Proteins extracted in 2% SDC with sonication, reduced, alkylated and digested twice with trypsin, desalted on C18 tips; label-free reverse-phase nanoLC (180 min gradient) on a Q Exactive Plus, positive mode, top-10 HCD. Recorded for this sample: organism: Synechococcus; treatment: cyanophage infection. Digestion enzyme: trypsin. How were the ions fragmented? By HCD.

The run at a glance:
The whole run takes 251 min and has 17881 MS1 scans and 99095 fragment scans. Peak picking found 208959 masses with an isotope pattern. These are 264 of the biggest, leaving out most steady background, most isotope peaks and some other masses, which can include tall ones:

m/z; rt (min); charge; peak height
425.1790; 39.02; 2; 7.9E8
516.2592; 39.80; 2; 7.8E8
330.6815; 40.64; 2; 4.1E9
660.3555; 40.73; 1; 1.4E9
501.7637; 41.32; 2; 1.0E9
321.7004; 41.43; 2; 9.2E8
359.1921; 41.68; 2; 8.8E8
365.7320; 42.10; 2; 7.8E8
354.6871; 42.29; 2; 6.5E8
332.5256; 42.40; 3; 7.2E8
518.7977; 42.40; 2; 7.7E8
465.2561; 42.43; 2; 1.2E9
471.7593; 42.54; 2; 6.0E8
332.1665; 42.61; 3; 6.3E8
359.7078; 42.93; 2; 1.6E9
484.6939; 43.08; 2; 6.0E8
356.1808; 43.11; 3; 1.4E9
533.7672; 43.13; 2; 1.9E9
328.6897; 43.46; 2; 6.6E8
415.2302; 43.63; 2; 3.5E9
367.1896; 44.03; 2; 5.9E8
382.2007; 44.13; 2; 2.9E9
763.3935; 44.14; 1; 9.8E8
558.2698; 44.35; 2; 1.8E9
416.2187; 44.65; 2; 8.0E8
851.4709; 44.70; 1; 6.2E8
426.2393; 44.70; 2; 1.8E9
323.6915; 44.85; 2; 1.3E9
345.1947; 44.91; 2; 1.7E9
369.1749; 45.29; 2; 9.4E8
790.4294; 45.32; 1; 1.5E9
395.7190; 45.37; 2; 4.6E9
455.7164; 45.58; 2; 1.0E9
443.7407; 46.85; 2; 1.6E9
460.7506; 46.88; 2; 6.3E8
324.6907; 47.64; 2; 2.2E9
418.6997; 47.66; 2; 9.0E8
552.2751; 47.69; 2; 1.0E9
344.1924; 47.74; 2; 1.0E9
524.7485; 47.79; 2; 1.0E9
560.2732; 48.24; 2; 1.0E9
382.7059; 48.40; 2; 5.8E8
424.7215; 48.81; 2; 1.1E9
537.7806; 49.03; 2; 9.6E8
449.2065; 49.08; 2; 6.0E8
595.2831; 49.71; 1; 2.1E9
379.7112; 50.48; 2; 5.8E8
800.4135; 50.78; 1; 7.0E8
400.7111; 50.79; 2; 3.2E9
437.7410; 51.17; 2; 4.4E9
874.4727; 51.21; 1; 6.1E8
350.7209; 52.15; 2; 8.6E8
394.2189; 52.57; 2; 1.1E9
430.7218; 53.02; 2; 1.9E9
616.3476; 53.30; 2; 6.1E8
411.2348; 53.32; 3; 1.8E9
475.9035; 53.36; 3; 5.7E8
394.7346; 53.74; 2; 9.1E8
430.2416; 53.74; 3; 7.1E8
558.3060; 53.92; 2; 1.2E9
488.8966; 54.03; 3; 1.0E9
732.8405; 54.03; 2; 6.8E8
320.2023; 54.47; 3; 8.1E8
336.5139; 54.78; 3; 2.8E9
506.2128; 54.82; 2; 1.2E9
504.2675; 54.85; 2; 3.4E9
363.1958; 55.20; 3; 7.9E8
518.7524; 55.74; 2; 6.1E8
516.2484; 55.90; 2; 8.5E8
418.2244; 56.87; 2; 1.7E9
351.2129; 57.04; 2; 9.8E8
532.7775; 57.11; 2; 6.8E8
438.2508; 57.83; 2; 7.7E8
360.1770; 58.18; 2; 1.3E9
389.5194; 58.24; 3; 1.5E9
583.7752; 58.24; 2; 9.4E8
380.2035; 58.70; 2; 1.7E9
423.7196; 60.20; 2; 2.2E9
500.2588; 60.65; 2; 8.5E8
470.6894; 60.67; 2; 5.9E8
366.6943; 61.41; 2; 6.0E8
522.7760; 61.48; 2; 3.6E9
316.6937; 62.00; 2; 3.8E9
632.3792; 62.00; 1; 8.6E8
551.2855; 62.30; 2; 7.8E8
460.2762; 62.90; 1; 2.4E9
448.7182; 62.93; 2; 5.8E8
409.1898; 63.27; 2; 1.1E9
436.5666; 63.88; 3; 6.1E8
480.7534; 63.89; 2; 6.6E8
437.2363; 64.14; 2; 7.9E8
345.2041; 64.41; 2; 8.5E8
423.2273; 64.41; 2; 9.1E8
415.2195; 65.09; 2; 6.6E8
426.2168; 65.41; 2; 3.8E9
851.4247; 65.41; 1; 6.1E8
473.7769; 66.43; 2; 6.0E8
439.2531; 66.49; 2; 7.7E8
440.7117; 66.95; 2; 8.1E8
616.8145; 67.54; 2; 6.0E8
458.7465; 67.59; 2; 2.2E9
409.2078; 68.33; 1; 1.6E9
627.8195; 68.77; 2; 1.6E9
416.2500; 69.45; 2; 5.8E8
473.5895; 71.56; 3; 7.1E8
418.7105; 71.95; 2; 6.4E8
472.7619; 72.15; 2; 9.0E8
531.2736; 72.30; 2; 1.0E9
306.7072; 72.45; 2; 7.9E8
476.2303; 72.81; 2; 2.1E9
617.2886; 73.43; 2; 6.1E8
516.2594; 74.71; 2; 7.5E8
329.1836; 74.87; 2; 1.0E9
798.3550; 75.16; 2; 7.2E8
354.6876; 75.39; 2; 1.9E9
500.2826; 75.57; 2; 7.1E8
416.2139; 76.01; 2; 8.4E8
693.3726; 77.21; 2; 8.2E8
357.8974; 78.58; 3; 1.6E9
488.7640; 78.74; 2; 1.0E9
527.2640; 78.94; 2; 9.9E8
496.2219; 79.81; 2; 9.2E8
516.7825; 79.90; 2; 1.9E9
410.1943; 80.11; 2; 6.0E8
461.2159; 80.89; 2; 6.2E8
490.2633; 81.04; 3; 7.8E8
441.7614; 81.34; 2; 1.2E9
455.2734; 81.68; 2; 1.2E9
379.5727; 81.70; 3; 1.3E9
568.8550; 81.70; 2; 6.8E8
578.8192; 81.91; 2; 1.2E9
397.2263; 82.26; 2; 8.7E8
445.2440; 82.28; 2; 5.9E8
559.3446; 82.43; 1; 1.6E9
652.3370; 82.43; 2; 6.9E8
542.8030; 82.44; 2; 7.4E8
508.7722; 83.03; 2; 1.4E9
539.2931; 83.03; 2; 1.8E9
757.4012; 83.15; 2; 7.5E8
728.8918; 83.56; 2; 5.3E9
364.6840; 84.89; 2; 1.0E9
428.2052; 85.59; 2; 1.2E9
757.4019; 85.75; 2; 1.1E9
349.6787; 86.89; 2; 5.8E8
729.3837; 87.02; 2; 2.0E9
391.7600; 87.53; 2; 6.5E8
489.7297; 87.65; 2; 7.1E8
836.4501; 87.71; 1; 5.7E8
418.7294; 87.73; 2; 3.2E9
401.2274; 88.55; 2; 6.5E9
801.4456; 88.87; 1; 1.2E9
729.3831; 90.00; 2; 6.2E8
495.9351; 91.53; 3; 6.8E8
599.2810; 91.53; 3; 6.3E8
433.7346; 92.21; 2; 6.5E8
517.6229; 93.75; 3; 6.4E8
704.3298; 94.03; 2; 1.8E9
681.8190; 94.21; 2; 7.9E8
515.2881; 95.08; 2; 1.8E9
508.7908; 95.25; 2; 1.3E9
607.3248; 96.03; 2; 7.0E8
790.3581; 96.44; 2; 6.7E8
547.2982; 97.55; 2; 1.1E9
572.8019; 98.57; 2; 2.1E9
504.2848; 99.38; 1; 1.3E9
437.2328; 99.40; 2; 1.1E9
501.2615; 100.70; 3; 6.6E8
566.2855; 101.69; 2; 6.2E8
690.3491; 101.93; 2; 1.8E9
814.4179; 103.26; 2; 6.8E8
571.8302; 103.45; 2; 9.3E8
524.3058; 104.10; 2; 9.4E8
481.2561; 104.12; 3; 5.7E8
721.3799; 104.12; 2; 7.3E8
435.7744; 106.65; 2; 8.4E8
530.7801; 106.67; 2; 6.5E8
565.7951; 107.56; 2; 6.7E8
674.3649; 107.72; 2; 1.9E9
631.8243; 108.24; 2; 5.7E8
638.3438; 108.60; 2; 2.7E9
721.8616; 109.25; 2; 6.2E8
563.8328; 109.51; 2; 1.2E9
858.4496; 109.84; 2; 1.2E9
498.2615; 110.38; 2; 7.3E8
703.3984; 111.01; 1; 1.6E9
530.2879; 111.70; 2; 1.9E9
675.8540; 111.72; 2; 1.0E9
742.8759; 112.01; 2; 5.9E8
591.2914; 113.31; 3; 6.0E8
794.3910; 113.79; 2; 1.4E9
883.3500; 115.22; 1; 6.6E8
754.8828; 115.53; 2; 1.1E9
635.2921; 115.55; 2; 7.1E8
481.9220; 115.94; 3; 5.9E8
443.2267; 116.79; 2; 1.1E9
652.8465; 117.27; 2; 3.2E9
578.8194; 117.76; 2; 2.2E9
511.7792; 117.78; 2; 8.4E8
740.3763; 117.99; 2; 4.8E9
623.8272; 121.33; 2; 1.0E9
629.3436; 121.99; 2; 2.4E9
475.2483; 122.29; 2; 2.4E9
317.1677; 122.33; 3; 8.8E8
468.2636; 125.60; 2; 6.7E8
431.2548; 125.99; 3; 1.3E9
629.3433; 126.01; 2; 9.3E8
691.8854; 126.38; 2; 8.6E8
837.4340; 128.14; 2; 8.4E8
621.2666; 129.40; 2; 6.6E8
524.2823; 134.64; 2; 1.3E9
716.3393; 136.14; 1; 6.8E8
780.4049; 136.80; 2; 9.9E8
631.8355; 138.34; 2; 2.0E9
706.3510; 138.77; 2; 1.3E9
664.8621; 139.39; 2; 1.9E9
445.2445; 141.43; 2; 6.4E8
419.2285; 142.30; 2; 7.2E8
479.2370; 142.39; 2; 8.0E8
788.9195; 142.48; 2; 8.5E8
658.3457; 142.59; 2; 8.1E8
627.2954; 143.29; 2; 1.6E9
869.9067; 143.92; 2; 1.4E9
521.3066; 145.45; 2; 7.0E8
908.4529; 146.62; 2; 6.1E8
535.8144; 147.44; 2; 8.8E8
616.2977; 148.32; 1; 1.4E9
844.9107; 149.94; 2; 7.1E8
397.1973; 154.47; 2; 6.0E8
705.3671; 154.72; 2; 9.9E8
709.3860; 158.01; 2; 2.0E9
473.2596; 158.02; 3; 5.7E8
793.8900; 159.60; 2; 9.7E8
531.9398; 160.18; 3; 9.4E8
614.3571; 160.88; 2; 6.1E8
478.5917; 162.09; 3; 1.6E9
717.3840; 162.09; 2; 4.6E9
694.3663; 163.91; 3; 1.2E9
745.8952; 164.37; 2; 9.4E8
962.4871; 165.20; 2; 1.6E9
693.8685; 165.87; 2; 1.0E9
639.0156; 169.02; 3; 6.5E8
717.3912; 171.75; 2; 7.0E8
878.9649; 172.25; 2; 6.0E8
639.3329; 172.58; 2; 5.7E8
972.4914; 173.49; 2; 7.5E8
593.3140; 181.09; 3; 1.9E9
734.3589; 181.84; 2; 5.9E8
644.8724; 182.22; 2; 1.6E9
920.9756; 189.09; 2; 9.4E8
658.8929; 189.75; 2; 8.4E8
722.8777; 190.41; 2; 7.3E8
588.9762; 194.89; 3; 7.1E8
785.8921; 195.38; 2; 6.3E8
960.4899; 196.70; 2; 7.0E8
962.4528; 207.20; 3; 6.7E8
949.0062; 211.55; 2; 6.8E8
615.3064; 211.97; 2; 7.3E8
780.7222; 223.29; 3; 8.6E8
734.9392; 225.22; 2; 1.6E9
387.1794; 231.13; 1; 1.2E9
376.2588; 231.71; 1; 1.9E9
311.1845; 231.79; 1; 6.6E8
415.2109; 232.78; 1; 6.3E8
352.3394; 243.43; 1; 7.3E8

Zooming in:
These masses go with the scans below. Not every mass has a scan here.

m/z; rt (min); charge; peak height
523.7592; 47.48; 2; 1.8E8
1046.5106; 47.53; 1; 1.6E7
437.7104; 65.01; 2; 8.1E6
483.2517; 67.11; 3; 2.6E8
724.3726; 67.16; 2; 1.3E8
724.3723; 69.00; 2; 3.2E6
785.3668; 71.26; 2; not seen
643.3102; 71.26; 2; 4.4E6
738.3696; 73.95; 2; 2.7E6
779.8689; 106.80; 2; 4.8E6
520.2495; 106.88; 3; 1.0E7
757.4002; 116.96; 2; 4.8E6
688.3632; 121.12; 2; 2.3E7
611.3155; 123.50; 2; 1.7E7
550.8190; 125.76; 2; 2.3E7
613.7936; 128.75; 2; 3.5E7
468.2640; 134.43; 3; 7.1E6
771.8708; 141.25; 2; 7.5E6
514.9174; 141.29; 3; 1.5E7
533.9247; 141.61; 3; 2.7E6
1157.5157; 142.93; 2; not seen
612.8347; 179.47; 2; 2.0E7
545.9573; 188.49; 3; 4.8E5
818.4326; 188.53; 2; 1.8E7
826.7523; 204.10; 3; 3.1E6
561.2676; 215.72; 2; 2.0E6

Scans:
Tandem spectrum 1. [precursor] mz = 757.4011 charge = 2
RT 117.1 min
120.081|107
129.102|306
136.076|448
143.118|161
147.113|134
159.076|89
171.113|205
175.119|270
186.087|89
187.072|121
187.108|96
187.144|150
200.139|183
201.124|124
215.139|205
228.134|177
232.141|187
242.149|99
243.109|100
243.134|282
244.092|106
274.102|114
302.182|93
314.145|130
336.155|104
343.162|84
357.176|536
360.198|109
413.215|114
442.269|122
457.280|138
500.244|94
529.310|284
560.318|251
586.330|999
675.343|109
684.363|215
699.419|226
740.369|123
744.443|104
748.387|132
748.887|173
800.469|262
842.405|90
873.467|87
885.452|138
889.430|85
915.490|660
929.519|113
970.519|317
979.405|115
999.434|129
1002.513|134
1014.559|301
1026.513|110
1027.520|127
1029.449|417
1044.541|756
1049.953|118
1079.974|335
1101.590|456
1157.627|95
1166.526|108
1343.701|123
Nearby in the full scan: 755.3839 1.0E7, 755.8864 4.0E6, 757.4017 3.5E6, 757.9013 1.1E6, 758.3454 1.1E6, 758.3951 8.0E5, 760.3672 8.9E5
Fragment annotation: 586.330 is y6; 915.490 is y9; 1101.590 is y11; 1014.559 is y10; 529.310 is y5; 175.119 is y1; 800.469 is y8; 699.419 is y7; 171.113 is b2; 232.141 is y2; 200.139 is a3; 228.134 is b3; 748.887 is parent-NH3++; 143.118 is a2; 314.145 is internal-AGGQ; 1343.701 is y14; 413.215 is b5; 243.109 is internal-GGQ; 500.244 is b6; 186.087 is internal-AGG
Candidates, best first:
1. VAGGQSVDTIGPSLGR [99%]

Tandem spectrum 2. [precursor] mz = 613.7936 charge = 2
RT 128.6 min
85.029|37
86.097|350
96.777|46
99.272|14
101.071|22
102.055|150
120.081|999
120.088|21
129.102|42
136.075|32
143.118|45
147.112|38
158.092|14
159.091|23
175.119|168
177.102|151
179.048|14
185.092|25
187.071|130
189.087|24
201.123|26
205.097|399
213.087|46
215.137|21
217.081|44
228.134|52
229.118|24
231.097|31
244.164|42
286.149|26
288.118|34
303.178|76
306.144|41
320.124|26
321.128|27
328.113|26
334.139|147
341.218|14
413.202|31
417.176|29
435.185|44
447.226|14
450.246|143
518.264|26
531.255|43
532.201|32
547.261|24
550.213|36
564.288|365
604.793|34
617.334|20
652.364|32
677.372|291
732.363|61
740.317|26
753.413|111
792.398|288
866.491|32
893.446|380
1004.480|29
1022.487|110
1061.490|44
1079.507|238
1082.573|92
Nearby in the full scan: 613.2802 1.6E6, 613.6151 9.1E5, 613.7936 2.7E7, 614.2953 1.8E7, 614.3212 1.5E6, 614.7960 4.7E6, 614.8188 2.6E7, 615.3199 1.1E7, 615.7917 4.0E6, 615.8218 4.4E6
Fragment annotation: 120.081 is immonium F; 205.097 is b2; 893.446 is y7; 564.288 is y4; 86.097 is immonium L/I; 677.372 is y5; 792.398 is y6; 1079.507 is y9; 175.119 is y1; 177.102 is a2; 102.055 is immonium E; 334.139 is b3; 450.246 is y3; 187.071 is internal-GE; 1022.487 is y8; 303.178 is y2; 228.134 is internal-IN; 213.087 is internal-ET-H2O; 217.081 is internal-TD; 1061.490 is y9-H2O; 435.185 is b4; 531.255 is y9-H2O++; 306.144 is a3; 550.213 is b5; 288.118 is internal-GET; 604.793 is parent-H2O++; 532.201 is b5-H2O; 231.097 is internal-ET; 417.176 is b4-H2O; 1004.480 is y8-H2O; 286.149 is y2-NH3; 201.123 is internal-DI-CO; 229.118 is internal-DI; 547.261 is y4-NH3; 189.087 is internal-TD-CO; 101.071 is immonium Q; 158.092 is y1-NH3; 447.226 is y7++
Candidates, best first:
1. FGETDINFQR [99%]

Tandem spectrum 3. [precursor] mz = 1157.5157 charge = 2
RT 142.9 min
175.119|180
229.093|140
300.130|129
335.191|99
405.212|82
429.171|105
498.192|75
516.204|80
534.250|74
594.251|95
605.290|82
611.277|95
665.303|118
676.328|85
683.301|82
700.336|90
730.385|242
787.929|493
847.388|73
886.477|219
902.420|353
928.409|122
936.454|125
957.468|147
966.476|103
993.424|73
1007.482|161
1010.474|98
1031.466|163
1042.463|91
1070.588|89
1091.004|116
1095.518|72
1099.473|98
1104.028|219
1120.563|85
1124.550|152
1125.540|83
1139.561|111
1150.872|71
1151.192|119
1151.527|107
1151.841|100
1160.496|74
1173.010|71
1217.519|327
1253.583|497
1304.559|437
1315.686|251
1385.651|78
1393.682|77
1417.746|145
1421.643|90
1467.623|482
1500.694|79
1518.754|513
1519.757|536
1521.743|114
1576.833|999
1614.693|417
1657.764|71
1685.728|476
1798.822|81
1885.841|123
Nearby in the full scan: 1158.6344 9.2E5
Fragment annotation: 1467.623 is y13; 1685.728 is y15; 1304.559 is y12; 1614.693 is y14; 902.420 is y8; 1217.519 is y11; 175.119 is y1; 1031.466 is y9; 229.093 is b2; 300.130 is b3; 1885.841 is y17; 429.171 is b4; 611.277 is b6-H2O; 700.336 is b7; 676.328 is y6; 405.212 is y3; 605.290 is y5; 683.301 is b7-NH3; 1798.822 is y16; 516.204 is b5; 498.192 is b5-H2O; 1160.496 is y10; 534.250 is y4; 993.424 is b9-NH3; 847.388 is b8
Candidates, best first:
1. NNAESIAFYSGEEPEAAETER [90%]

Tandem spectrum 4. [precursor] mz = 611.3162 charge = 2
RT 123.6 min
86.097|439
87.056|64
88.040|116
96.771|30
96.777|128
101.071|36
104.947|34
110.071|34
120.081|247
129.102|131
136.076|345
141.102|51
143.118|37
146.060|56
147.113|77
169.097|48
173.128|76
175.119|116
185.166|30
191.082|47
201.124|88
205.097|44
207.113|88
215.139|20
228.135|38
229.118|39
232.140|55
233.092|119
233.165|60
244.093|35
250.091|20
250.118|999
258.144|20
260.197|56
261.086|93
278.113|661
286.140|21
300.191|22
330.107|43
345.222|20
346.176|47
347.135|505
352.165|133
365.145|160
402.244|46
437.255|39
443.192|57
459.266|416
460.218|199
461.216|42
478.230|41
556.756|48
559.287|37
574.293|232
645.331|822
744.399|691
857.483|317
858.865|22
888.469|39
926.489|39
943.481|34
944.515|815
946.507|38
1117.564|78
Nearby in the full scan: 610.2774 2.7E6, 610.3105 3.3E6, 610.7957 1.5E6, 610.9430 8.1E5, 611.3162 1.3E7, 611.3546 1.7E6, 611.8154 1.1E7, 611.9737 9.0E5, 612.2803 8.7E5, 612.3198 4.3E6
Fragment annotation: 250.118 is a2; 645.331 is y7; 944.515 is y10; 744.399 is y8; 278.113 is b2; 347.135 is b3-H2O; 86.097 is immonium L/I; 459.266 is y5; 136.076 is immonium Y; 857.483 is y9; 574.293 is y6; 460.218 is b4-H2O; 365.145 is b3; 88.040 is immonium D; 175.119 is y1; 261.086 is b2-NH3; 201.124 is internal-SL; 173.128 is internal-SL-CO; 87.056 is a1; 232.140 is y2; 402.244 is y4; 478.230 is b4; 228.135 is internal-GGI; 559.287 is b5-H2O; 244.093 is internal-ADG; 300.191 is internal-SLV; 286.140 is internal-VAD; 345.222 is y3
Candidates, best first:
1. NYSLVADGGIGR [99%]

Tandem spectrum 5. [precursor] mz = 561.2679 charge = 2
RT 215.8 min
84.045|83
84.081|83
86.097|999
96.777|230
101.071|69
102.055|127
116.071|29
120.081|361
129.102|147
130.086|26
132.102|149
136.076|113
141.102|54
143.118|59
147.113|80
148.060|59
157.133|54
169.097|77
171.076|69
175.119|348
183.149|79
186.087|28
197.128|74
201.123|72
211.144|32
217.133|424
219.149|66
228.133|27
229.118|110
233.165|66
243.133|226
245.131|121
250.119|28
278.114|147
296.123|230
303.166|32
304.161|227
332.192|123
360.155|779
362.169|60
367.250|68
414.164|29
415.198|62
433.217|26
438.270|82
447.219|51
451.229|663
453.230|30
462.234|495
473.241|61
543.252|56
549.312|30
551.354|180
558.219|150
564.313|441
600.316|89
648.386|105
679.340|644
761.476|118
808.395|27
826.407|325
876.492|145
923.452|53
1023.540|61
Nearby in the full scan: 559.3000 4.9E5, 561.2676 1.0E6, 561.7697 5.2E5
Fragment annotation: 86.097 is immonium L/I; 360.155 is internal-PFD; 451.229 is y3; 679.340 is y5; 462.234 is y7++; 564.313 is y4; 120.081 is immonium F; 175.119 is y1; 826.407 is y6; 296.123 is b3; 304.161 is y2; 558.219 is b5; 278.114 is b3-H2O; 102.055 is immonium E; 229.118 is internal-DL; 84.045 is a1; 201.123 is internal-DL-CO; 171.076 is a2; 101.071 is immonium Q; 473.241 is internal-PFDL; 923.452 is y7; 453.230 is y7-H2O++; 808.395 is y6-H2O; 433.217 is y3-H2O
Candidates, best first:
1. [-17.0265]-QSPFDLFER [99%]

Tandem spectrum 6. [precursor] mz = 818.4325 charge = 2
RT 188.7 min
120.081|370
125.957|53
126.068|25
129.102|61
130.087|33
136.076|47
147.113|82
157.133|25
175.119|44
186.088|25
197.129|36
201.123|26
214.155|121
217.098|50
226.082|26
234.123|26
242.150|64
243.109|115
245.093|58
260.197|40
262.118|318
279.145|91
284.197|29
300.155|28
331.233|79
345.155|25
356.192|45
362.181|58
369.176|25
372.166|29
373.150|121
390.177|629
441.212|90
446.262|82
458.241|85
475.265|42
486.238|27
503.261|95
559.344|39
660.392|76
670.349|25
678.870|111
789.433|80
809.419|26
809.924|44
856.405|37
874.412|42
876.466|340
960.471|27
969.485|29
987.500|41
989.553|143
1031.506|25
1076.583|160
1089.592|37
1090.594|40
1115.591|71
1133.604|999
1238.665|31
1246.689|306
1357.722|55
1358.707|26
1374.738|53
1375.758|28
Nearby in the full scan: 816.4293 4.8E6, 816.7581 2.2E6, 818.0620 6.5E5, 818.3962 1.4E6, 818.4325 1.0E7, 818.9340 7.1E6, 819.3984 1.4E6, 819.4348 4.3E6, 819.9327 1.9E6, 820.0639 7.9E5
Fragment annotation: 1133.604 is y11; 390.177 is b3; 120.081 is immonium F; 876.466 is y8; 262.118 is b2; 1246.689 is y12; 1076.583 is y10; 989.553 is y9; 373.150 is b3-NH3; 214.155 is internal-QI-CO; 243.109 is internal-NQ; 678.870 is y13-H2O++; 503.261 is b4; 446.262 is y4; 147.113 is y1; 789.433 is y7; 331.233 is y3; 660.392 is y6; 1115.591 is y11-H2O; 242.150 is internal-QI; 129.102 is y1-H2O; 362.181 is a3; 245.093 is b2-NH3; 1357.722 is y13-NH3; 1374.738 is y13; 356.192 is internal-NQI; 809.924 is parent-NH3++; 475.265 is a4; 260.197 is y2; 559.344 is y5; 130.087 is y1-NH3; 372.166 is b3-H2O; 300.155 is internal-LDA; 486.238 is b4-NH3; 201.123 is internal-SL; 234.123 is a2; 809.419 is parent-H2O++
Candidates, best first:
1. FNQIGSLSETLDAIK [99%]

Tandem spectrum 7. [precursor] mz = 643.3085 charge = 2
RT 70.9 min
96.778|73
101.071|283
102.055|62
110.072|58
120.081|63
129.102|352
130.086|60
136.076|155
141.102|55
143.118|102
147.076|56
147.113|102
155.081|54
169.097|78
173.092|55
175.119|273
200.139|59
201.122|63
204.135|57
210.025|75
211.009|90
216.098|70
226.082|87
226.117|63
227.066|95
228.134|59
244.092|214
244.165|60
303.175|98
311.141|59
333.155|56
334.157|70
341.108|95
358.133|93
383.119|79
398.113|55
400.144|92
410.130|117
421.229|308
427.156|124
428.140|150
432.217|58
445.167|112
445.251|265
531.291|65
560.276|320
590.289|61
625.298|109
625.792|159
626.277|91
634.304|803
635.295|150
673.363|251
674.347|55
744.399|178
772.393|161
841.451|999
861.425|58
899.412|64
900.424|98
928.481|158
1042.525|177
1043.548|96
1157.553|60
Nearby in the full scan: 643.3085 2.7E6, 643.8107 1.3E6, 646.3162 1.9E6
Fragment annotation: 841.451 is y8; 634.304 is parent-H2O++; 560.276 is y5; 421.229 is y8++; 101.071 is a1; 175.119 is y1; 445.251 is y4; 673.363 is y6; 244.092 is b2; 744.399 is y7; 1042.525 is y10; 928.481 is y9; 428.140 is b4-NH3; 427.156 is b4-H2O; 445.167 is b4; 303.175 is y2; 341.108 is b3-NH3; 227.066 is b2-NH3; 358.133 is b3; 226.082 is b2-H2O; 169.097 is internal-PA; 216.098 is a2; 1157.553 is y11; 141.102 is internal-PA-CO
Candidates, best first:
1. QDNSPALDAAQR [99%]

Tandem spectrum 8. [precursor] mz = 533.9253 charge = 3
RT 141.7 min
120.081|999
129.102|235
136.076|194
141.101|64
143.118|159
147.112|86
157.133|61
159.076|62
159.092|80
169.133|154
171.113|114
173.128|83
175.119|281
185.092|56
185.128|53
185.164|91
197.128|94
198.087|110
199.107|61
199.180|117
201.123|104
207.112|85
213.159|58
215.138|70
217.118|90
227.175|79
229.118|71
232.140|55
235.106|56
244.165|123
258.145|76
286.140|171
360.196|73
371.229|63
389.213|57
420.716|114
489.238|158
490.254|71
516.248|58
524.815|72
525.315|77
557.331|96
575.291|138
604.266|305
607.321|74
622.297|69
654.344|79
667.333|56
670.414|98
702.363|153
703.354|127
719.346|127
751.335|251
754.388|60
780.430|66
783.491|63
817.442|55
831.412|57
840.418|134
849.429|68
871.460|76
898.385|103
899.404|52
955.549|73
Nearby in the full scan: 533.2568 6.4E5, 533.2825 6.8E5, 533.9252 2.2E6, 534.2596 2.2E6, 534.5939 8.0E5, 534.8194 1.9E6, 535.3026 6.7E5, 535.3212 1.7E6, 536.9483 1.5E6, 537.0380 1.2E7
Fragment annotation: 120.081 is immonium F; 604.266 is y5; 175.119 is y1; 751.335 is y6; 489.238 is y4; 702.363 is b6; 360.196 is y3; 849.429 is b7; 141.101 is b3-H2O++; 831.412 is b7-H2O; 232.140 is y2
Candidates, best first:
1. KLGM[+57.0215]SQFFDEQGR [60%]
2. K[+57.0215]LGMSQFFDEQGR [5%]
3. something unlisted [35%]

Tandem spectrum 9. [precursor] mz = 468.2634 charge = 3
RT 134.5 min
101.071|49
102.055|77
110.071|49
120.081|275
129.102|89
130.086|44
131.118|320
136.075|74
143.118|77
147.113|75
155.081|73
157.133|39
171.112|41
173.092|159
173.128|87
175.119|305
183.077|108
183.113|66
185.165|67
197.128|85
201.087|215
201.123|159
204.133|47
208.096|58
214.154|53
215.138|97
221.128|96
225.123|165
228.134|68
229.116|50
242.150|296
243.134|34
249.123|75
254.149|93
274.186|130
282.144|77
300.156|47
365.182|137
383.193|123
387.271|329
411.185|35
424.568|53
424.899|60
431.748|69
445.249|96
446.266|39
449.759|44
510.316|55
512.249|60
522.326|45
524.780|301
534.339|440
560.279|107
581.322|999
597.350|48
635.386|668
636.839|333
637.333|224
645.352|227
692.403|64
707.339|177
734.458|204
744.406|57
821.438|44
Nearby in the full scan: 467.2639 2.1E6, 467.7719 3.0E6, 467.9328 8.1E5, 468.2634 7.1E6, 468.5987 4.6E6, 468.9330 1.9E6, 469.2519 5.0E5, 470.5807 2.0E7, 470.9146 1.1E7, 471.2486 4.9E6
Fragment annotation: 581.322 is y10++; 636.839 is y11-NH3++; 175.119 is y1; 524.780 is y9++; 242.150 is b2; 120.081 is immonium F; 645.352 is y11++; 225.123 is b2-NH3; 431.748 is y7++; 510.316 is y4-NH3; 214.154 is a2; 101.071 is immonium Q; 597.350 is y5-NH3; 300.156 is internal-LDA
Candidates, best first:
1. LQLDATFSPVRR [90%]

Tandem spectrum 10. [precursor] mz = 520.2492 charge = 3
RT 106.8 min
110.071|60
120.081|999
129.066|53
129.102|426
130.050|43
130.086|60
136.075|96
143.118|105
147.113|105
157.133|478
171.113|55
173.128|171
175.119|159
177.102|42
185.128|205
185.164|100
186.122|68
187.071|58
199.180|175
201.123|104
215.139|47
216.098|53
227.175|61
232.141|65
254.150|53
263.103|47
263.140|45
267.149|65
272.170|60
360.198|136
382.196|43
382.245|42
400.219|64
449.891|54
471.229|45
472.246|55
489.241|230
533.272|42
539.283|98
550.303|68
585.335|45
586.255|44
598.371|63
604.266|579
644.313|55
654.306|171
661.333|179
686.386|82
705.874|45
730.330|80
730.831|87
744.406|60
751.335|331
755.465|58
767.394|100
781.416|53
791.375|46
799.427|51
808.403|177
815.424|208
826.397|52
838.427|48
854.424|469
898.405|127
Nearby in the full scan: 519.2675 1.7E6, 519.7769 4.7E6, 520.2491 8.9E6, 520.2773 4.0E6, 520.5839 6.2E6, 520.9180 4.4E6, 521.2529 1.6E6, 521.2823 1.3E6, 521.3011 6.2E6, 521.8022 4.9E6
Fragment annotation: 120.081 is immonium F; 604.266 is y5; 751.335 is y6; 489.241 is y4; 661.333 is b6; 808.403 is b7; 175.119 is y1; 360.198 is y3; 898.405 is y7; 232.141 is y2; 744.406 is b7-CH4SO; 644.313 is b6-NH3; 791.375 is b7-NH3; 471.229 is y4-H2O; 586.255 is y5-H2O; 382.245 is b4-CH4SO; 533.272 is b5
Candidates, best first:
1. KLGM[+15.9949]SQFFDEQGR [99%]

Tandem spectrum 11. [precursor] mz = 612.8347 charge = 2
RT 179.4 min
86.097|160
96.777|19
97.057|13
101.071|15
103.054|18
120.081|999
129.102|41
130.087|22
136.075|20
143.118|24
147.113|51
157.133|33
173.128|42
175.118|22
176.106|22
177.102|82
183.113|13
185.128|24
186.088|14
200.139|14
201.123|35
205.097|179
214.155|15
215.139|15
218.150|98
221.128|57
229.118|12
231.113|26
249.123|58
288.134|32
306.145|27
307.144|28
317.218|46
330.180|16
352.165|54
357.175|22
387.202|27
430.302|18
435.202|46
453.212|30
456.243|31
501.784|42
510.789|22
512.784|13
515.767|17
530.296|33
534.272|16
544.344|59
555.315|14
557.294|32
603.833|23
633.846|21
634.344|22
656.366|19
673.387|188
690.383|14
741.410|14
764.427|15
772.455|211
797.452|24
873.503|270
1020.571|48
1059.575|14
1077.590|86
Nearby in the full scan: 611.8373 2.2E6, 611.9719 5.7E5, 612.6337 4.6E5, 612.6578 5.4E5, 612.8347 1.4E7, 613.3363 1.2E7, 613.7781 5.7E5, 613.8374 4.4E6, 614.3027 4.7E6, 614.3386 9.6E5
Fragment annotation: 120.081 is immonium F; 873.503 is y8; 772.455 is y7; 673.387 is y6; 205.097 is b2; 86.097 is immonium L/I; 218.150 is y2; 1077.590 is y10; 177.102 is a2; 544.344 is y5; 249.123 is internal-FT; 221.128 is internal-FT-CO; 352.165 is b3; 147.113 is y1; 1020.571 is y9; 317.218 is y3; 435.202 is b4-H2O; 501.784 is y9-H2O++; 129.102 is y1-H2O; 201.123 is y2-NH3; 530.296 is y10-H2O++; 288.134 is internal-GFT-H2O; 456.243 is internal-VENL; 453.212 is b4; 306.145 is internal-GFT; 231.113 is internal-FT-H2O; 603.833 is parent-H2O++; 130.087 is y1-NH3; 357.175 is internal-ENL; 510.789 is y9++; 656.366 is y6-NH3; 430.302 is y4; 534.272 is b5-H2O; 1059.575 is y10-H2O; 200.139 is y2-H2O; 229.118 is internal-VE
Candidates, best first:
1. FGFTVENLVAK [99%]

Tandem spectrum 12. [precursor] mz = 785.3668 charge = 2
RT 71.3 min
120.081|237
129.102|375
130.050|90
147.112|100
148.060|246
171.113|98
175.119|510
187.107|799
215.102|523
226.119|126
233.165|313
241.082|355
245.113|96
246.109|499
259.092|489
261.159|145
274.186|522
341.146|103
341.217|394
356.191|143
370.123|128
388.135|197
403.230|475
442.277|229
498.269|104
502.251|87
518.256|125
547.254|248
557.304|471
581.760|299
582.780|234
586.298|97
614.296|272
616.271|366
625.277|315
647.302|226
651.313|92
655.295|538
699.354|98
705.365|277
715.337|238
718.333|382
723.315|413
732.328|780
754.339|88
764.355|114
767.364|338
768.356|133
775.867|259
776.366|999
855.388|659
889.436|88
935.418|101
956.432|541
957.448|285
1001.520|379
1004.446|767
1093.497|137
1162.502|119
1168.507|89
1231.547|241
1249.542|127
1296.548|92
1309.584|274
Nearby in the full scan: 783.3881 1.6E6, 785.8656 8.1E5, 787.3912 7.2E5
Fragment annotation: 776.366 is parent-H2O++; 855.388 is y7; 956.432 is y8; 655.295 is y11++; 274.186 is y2; 175.119 is y1; 403.230 is y3; 718.333 is y6; 233.165 is a2; 1309.584 is y11; 614.296 is b5; 547.254 is y9++; 715.337 is b6; 120.081 is immonium F; 647.302 is y5; 261.159 is b2; 1093.497 is y9; 518.256 is y4; 586.298 is a5; 1296.548 is b11
Candidates, best first:
1. FLSEHTHAEDEVR [99%]

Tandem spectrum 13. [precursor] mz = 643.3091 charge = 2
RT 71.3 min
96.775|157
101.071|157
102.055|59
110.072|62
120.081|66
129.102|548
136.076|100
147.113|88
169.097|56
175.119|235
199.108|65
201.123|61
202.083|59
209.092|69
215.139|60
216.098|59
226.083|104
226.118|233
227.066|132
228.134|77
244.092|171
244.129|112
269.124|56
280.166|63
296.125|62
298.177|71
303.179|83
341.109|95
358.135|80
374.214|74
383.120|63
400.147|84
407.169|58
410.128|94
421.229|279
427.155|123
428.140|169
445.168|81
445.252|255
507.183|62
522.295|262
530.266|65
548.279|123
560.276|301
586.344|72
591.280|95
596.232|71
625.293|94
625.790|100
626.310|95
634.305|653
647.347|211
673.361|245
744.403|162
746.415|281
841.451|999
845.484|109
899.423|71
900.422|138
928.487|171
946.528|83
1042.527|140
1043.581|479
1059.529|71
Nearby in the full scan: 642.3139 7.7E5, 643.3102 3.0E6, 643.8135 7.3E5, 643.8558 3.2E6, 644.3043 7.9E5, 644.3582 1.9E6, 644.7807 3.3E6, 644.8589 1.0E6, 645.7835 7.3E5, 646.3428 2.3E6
The same precursor as scan 7 and at about the same time. Recurring here: scan 7's y4, y5, y6, y7, y8, y8++, y9 and y10.
Fragment annotation: 841.451 is y8; 634.305 is parent-H2O++; 560.276 is y5; 421.229 is y8++; 445.252 is y4; 673.361 is y6; 175.119 is y1; 244.092 is b2; 928.487 is y9; 428.140 is b4-NH3; 744.403 is y7; 101.071 is a1; 1042.527 is y10; 227.066 is b2-NH3; 427.155 is b4-H2O; 226.083 is b2-H2O; 341.109 is b3-NH3; 303.179 is y2; 445.168 is b4; 358.135 is b3; 374.214 is y3; 596.232 is b6-NH3; 216.098 is a2; 202.083 is internal-NS; 169.097 is internal-PA
Candidates, best first:
1. QDNSPALDAAQR [99%]

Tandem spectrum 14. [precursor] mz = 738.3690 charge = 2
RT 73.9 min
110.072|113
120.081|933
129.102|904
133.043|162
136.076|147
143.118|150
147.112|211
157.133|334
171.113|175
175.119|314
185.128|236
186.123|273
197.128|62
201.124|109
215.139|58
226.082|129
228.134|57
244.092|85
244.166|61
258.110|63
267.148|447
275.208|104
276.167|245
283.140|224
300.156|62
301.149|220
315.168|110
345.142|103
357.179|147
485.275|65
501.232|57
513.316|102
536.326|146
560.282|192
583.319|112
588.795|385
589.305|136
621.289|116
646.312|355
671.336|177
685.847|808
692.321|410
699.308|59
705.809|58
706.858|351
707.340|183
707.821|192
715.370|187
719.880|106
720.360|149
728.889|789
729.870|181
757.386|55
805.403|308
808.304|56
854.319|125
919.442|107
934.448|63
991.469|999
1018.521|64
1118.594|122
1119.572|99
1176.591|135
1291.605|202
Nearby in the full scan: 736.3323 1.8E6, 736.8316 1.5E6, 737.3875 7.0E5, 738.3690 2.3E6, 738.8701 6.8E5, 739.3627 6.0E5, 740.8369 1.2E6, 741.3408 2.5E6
Fragment annotation: 991.469 is y9; 692.321 is y6; 588.795 is y11++; 646.312 is y12++; 157.133 is a2; 175.119 is y1; 805.403 is y7; 276.167 is y2; 185.128 is b2; 301.149 is internal-DGK; 1291.605 is y12; 560.282 is y10++; 671.336 is b7; 357.179 is b4; 1176.591 is y11; 621.289 is y5; 315.168 is internal-KGE; 1119.572 is y10; 485.275 is b5; 934.448 is y8; 300.156 is b3
Candidates, best first:
1. AIDGKGEIATS[+27.9949]ETR [55%]
2. AIDGKGEIAT[+27.9949]SETR [30%]
3. something unlisted [15%]

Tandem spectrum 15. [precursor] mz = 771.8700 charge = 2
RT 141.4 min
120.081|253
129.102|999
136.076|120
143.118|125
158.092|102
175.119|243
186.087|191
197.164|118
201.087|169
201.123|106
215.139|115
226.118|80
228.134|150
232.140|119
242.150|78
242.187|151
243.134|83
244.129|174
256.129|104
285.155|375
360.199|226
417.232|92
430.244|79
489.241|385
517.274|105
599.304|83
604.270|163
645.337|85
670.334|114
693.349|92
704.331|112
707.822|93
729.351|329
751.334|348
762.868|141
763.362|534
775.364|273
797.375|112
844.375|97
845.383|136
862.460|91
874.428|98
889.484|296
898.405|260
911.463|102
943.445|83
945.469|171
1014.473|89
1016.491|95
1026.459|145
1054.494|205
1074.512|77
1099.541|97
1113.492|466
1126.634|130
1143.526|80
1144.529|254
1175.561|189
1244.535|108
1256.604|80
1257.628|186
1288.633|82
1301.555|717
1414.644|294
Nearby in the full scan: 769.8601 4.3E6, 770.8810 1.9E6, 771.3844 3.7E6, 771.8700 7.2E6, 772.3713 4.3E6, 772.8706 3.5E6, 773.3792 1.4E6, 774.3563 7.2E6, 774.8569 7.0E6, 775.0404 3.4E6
Compared with scan 10, this peptide measures about 16.00 Da lighter. Recurring here: that scan's y1, y2, y3, y4, y5, y6 and y7. Moved by the same mass: that scan's b5 to 517.274, b6 to 645.337.
Fragment annotation: 1301.555 is y11; 763.362 is parent-NH3++; 1113.492 is y9; 489.241 is y4; 751.334 is y6; 1414.644 is y12; 898.405 is y7; 120.081 is immonium F; 175.119 is y1; 360.199 is y3; 1054.494 is b9; 604.270 is y5; 242.187 is b2; 1026.459 is y8; 762.868 is parent-H2O++; 232.140 is y2; 1244.535 is y10; 517.274 is b5; 158.092 is y1-NH3; 707.822 is y12++; 645.337 is b6; 430.244 is b4
Candidates, best first:
1. KLGMSQFFDEQGR [99%]
Probable second peptide in the scan: NAVIEAVDPDLDNR/2 at m/z 770.88, with 186.087 is b2; 285.155 is b3; 729.351 is y6; 844.375 is y7; 943.445 is y8; 1143.526 is y10; 1256.604 is y11

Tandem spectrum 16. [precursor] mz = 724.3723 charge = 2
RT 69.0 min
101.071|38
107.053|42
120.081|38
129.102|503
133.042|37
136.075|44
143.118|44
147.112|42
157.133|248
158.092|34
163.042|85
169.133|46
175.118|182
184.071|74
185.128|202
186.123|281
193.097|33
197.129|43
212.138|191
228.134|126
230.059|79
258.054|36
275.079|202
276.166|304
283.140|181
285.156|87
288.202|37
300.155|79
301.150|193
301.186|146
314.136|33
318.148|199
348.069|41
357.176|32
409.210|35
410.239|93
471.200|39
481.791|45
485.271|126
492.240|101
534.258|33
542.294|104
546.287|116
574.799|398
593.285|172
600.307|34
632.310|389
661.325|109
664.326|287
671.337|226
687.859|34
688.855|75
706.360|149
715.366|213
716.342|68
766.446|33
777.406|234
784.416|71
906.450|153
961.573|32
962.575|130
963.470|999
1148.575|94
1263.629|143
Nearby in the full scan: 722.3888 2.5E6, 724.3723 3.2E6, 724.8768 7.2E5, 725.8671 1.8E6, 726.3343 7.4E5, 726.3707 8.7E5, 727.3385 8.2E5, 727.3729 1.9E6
Fragment annotation: 963.470 is y9; 574.799 is y11++; 632.310 is y12++; 276.166 is y2; 664.326 is y6; 186.123 is internal-GK; 157.133 is a2; 777.406 is y7; 671.337 is b7; 715.366 is parent-H2O++; 185.128 is b2; 301.150 is internal-DGK; 175.118 is y1; 593.285 is y5; 906.450 is y8; 1263.629 is y12; 485.271 is b5; 546.287 is y10++; 542.294 is b6; 492.240 is y4; 1148.575 is y11; 300.155 is b3; 688.855 is y13++; 784.416 is b8; 158.092 is y1-NH3; 357.176 is b4
Candidates, best first:
1. AIDGKGEIATSETR [99%]

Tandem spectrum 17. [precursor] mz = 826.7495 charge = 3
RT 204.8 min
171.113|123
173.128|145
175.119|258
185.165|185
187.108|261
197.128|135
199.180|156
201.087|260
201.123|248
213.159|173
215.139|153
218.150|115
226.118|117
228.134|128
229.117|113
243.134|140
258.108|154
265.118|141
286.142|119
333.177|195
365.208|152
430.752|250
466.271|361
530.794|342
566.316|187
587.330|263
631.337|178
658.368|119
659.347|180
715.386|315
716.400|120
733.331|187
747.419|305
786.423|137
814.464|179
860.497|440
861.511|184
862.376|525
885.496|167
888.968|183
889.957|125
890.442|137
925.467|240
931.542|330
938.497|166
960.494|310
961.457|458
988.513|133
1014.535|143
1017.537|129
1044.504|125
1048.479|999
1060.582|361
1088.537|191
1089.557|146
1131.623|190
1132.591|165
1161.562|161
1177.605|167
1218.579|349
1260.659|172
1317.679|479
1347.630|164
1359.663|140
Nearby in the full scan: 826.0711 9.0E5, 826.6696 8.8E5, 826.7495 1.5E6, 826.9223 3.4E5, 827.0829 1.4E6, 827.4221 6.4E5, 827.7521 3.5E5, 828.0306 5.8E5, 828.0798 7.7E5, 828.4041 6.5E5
Fragment annotation: 1048.479 is y10; 862.376 is y8; 1317.679 is b13; 961.457 is y9; 860.497 is b8; 466.271 is b9++; 1060.582 is b10; 1218.579 is y12; 530.794 is b10++; 931.542 is b9; 747.419 is b7; 187.108 is internal-SV; 201.087 is internal-AE; 430.752 is b8++; 201.123 is y2-NH3; 333.177 is y3; 1131.623 is b11; 566.316 is b11++; 733.331 is y7; 659.347 is b13++; 1260.659 is b12; 1347.630 is y13; 1161.562 is y11; 258.108 is internal-AEG; 215.139 is internal-LT; 365.208 is b7-H2O++; 197.128 is internal-LT-H2O; 1044.504 is y21++; 171.113 is internal-GI; 658.368 is b6-H2O; 218.150 is y2; 229.117 is internal-VE
Candidates, best first:
1. RSFALTALAEAEGISVEDDAVDAK [99%]

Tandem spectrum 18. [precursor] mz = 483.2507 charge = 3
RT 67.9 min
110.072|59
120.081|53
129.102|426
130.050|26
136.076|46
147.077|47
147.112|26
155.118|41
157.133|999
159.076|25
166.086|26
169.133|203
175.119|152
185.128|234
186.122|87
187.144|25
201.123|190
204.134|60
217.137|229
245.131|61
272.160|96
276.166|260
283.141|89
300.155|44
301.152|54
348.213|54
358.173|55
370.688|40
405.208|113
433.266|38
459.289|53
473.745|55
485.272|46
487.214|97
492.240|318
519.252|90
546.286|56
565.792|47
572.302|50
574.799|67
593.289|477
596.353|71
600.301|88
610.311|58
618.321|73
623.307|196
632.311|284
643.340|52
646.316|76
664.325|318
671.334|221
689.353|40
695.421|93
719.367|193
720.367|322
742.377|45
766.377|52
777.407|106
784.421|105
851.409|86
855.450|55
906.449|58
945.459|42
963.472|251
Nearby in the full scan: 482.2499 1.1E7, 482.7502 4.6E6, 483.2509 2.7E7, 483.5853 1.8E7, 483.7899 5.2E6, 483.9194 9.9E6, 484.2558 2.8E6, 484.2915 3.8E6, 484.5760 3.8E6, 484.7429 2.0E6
The same neutral mass as scan 16, in a different charge state. Shared peaks include scan 16's y5, y6, y7, y8, y9, y10++, y11++ and y12++.
Fragment annotation: 157.133 is a2; 593.289 is y5; 664.325 is y6; 492.240 is y4; 632.311 is y12++; 276.166 is y2; 963.472 is y9; 185.128 is b2; 671.334 is b7; 623.307 is y12-H2O++; 175.119 is y1; 405.208 is y3; 777.407 is y7; 784.421 is b8; 272.160 is a3; 186.122 is internal-GK; 646.316 is y6-H2O; 574.799 is y11++; 906.449 is y8; 546.286 is y10++; 358.173 is internal-DGKG; 855.450 is b9; 301.152 is internal-DGK; 643.340 is a7; 565.792 is y11-H2O++; 485.272 is b5; 300.155 is b3; 945.459 is y9-H2O
Candidates, best first:
1. AIDGKGEIATSETR [99%]

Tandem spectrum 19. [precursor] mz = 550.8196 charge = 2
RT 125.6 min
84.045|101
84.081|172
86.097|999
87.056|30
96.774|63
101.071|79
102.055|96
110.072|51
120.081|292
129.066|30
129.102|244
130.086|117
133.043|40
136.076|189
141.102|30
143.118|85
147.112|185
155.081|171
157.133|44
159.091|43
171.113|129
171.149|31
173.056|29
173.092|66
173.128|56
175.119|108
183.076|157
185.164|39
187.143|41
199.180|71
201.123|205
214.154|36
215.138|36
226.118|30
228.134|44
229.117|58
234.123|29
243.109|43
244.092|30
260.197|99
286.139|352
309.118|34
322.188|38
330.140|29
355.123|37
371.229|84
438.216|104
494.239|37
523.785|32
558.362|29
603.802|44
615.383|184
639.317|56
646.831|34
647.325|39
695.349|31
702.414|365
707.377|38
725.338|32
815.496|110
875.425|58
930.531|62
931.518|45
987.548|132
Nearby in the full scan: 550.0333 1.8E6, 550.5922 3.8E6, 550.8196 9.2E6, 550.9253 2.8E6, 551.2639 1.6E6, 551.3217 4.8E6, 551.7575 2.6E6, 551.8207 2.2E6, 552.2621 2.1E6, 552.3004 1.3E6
Fragment annotation: 86.097 is immonium L/I; 702.414 is y7; 286.139 is b3; 129.102 is y1-H2O; 201.123 is internal-LS; 147.112 is y1; 615.383 is y6; 84.081 is immonium K-NH3; 987.548 is y10; 171.113 is b2; 130.086 is y1-NH3; 815.496 is y8; 84.045 is immonium Q-NH3; 260.197 is y2; 143.118 is a2; 101.071 is immonium Q; 930.531 is y9; 229.117 is internal-DL; 173.128 is internal-LS-CO; 243.109 is internal-GGQ; 558.362 is y5; 173.056 is internal-GD; 330.140 is internal-SGGQ
Candidates, best first:
1. LGDLSGGQILK [99%]

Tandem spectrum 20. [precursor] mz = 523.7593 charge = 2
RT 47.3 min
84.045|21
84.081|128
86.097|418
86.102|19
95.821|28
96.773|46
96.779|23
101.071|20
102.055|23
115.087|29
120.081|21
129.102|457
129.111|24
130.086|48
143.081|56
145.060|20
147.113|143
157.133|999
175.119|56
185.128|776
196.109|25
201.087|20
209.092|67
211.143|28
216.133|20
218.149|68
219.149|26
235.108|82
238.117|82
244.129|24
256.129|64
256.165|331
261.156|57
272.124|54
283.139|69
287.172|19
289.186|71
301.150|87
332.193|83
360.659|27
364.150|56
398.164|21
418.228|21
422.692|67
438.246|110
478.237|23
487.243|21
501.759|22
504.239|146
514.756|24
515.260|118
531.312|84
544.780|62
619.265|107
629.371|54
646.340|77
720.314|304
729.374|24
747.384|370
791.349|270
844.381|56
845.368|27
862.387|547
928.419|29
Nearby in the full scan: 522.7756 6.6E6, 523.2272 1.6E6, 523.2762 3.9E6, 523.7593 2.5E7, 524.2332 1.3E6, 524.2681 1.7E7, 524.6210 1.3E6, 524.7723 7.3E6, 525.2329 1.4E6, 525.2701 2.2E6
Fragment annotation: 157.133 is a2; 185.128 is b2; 862.387 is y9; 129.102 is y1-H2O; 86.097 is immonium L/I; 256.165 is b3; 720.314 is y7; 791.349 is y8; 504.239 is y5; 147.113 is y1; 84.081 is immonium K-NH3; 619.265 is y6; 332.193 is y3; 422.692 is y9-H2O++; 261.156 is y2; 844.381 is y9-H2O; 143.081 is internal-AA; 130.086 is y1-NH3; 115.087 is internal-AA-CO; 360.659 is y7++; 845.368 is y9-NH3; 514.756 is parent-H2O++; 244.129 is y2-NH3
Candidates, best first:
1. ALAATDGDANK [99%]

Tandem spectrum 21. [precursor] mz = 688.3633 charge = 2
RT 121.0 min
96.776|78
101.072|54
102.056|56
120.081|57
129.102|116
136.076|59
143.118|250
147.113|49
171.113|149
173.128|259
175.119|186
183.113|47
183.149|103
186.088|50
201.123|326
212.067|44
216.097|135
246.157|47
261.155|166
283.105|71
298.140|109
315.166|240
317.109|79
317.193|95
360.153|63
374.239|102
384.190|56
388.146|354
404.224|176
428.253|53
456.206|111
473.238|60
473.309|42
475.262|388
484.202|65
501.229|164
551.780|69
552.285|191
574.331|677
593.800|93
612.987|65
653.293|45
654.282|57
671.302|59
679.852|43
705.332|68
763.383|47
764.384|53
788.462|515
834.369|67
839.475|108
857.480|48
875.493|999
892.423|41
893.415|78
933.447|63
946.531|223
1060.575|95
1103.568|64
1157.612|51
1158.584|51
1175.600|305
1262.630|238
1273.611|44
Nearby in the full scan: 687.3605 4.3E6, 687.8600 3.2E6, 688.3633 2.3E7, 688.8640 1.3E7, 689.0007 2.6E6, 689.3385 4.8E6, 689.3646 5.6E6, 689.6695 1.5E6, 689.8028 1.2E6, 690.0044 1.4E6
Fragment annotation: 875.493 is y9; 574.331 is y6; 788.462 is y8; 475.262 is y5; 388.146 is internal-SS[+27.9949]NA; 201.123 is b2; 1175.600 is y12; 173.128 is a2; 143.118 is internal-VA-CO; 1262.630 is y13; 946.531 is y10; 175.119 is y1; 404.224 is y4; 501.229 is b5; 171.113 is internal-VA; 298.140 is b3-H2O; 1060.575 is y11; 317.193 is y3; 317.109 is internal-SS[+27.9949]N; 484.202 is b5-NH3; 473.238 is a5; 671.302 is b7-H2O; 1158.584 is y12-NH3; 186.088 is internal-NA; 857.480 is y9-H2O; 246.157 is y2; 183.113 is b2-H2O; 679.852 is parent-NH3++
Candidates, best first:
1. ISS[+27.9949]NASTIVASAAR [90%]

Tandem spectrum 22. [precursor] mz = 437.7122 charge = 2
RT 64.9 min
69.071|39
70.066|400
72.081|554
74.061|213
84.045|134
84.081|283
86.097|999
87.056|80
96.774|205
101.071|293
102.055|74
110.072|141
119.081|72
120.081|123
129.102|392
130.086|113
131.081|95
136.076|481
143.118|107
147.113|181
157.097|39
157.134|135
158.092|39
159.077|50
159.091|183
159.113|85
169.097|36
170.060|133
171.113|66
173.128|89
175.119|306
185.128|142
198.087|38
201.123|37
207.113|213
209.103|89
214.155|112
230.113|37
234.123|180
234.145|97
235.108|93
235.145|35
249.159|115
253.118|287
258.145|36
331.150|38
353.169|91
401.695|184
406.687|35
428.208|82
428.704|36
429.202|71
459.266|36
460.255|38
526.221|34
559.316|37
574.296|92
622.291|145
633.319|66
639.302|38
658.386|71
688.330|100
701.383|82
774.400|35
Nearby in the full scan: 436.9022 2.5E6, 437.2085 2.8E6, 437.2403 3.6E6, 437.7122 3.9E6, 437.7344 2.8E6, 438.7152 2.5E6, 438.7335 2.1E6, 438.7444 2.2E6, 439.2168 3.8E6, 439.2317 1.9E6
Fragment annotation: 72.081 is immonium V; 175.119 is y1; 159.091 is immonium W; 688.330 is y6; 574.296 is y5; 87.056 is immonium N; 429.202 is parent-NH3++; 158.092 is y1-NH3; 459.266 is y4; 428.704 is parent-H2O++
Candidates, best first:
1. WNDAVNR [95%]

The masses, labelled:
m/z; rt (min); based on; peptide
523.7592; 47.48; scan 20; ALAATDGDANK
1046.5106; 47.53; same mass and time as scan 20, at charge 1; ALAATDGDANK
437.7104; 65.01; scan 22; WNDAVNR
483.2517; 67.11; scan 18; AIDGKGEIATSETR
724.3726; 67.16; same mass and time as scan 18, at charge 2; AIDGKGEIATSETR
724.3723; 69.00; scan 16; AIDGKGEIATSETR
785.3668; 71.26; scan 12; FLSEHTHAEDEVR
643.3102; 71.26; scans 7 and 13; QDNSPALDAAQR
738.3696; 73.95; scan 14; AIDGKGEIATS[+27.9949]ETR (site uncertain)
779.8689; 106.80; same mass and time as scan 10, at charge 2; KLGM[+15.9949]SQFFDEQGR
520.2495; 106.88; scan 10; KLGM[+15.9949]SQFFDEQGR
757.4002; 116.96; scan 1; VAGGQSVDTIGPSLGR
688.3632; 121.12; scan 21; ISS[+27.9949]NASTIVASAAR
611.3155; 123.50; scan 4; NYSLVADGGIGR
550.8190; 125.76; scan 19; LGDLSGGQILK
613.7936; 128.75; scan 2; FGETDINFQR
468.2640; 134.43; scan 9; LQLDATFSPVRR
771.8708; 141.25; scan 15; KLGMSQFFDEQGR
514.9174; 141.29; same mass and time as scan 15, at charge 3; KLGMSQFFDEQGR
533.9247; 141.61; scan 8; KLGM[+57.0215]SQFFDEQGR (uncertain)
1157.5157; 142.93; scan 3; NNAESIAFYSGEEPEAAETER
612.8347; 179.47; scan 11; FGFTVENLVAK
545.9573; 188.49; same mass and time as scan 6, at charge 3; FNQIGSLSETLDAIK
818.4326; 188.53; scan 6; FNQIGSLSETLDAIK
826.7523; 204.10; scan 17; RSFALTALAEAEGISVEDDAVDAK
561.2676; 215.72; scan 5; [-17.0265]-QSPFDLFER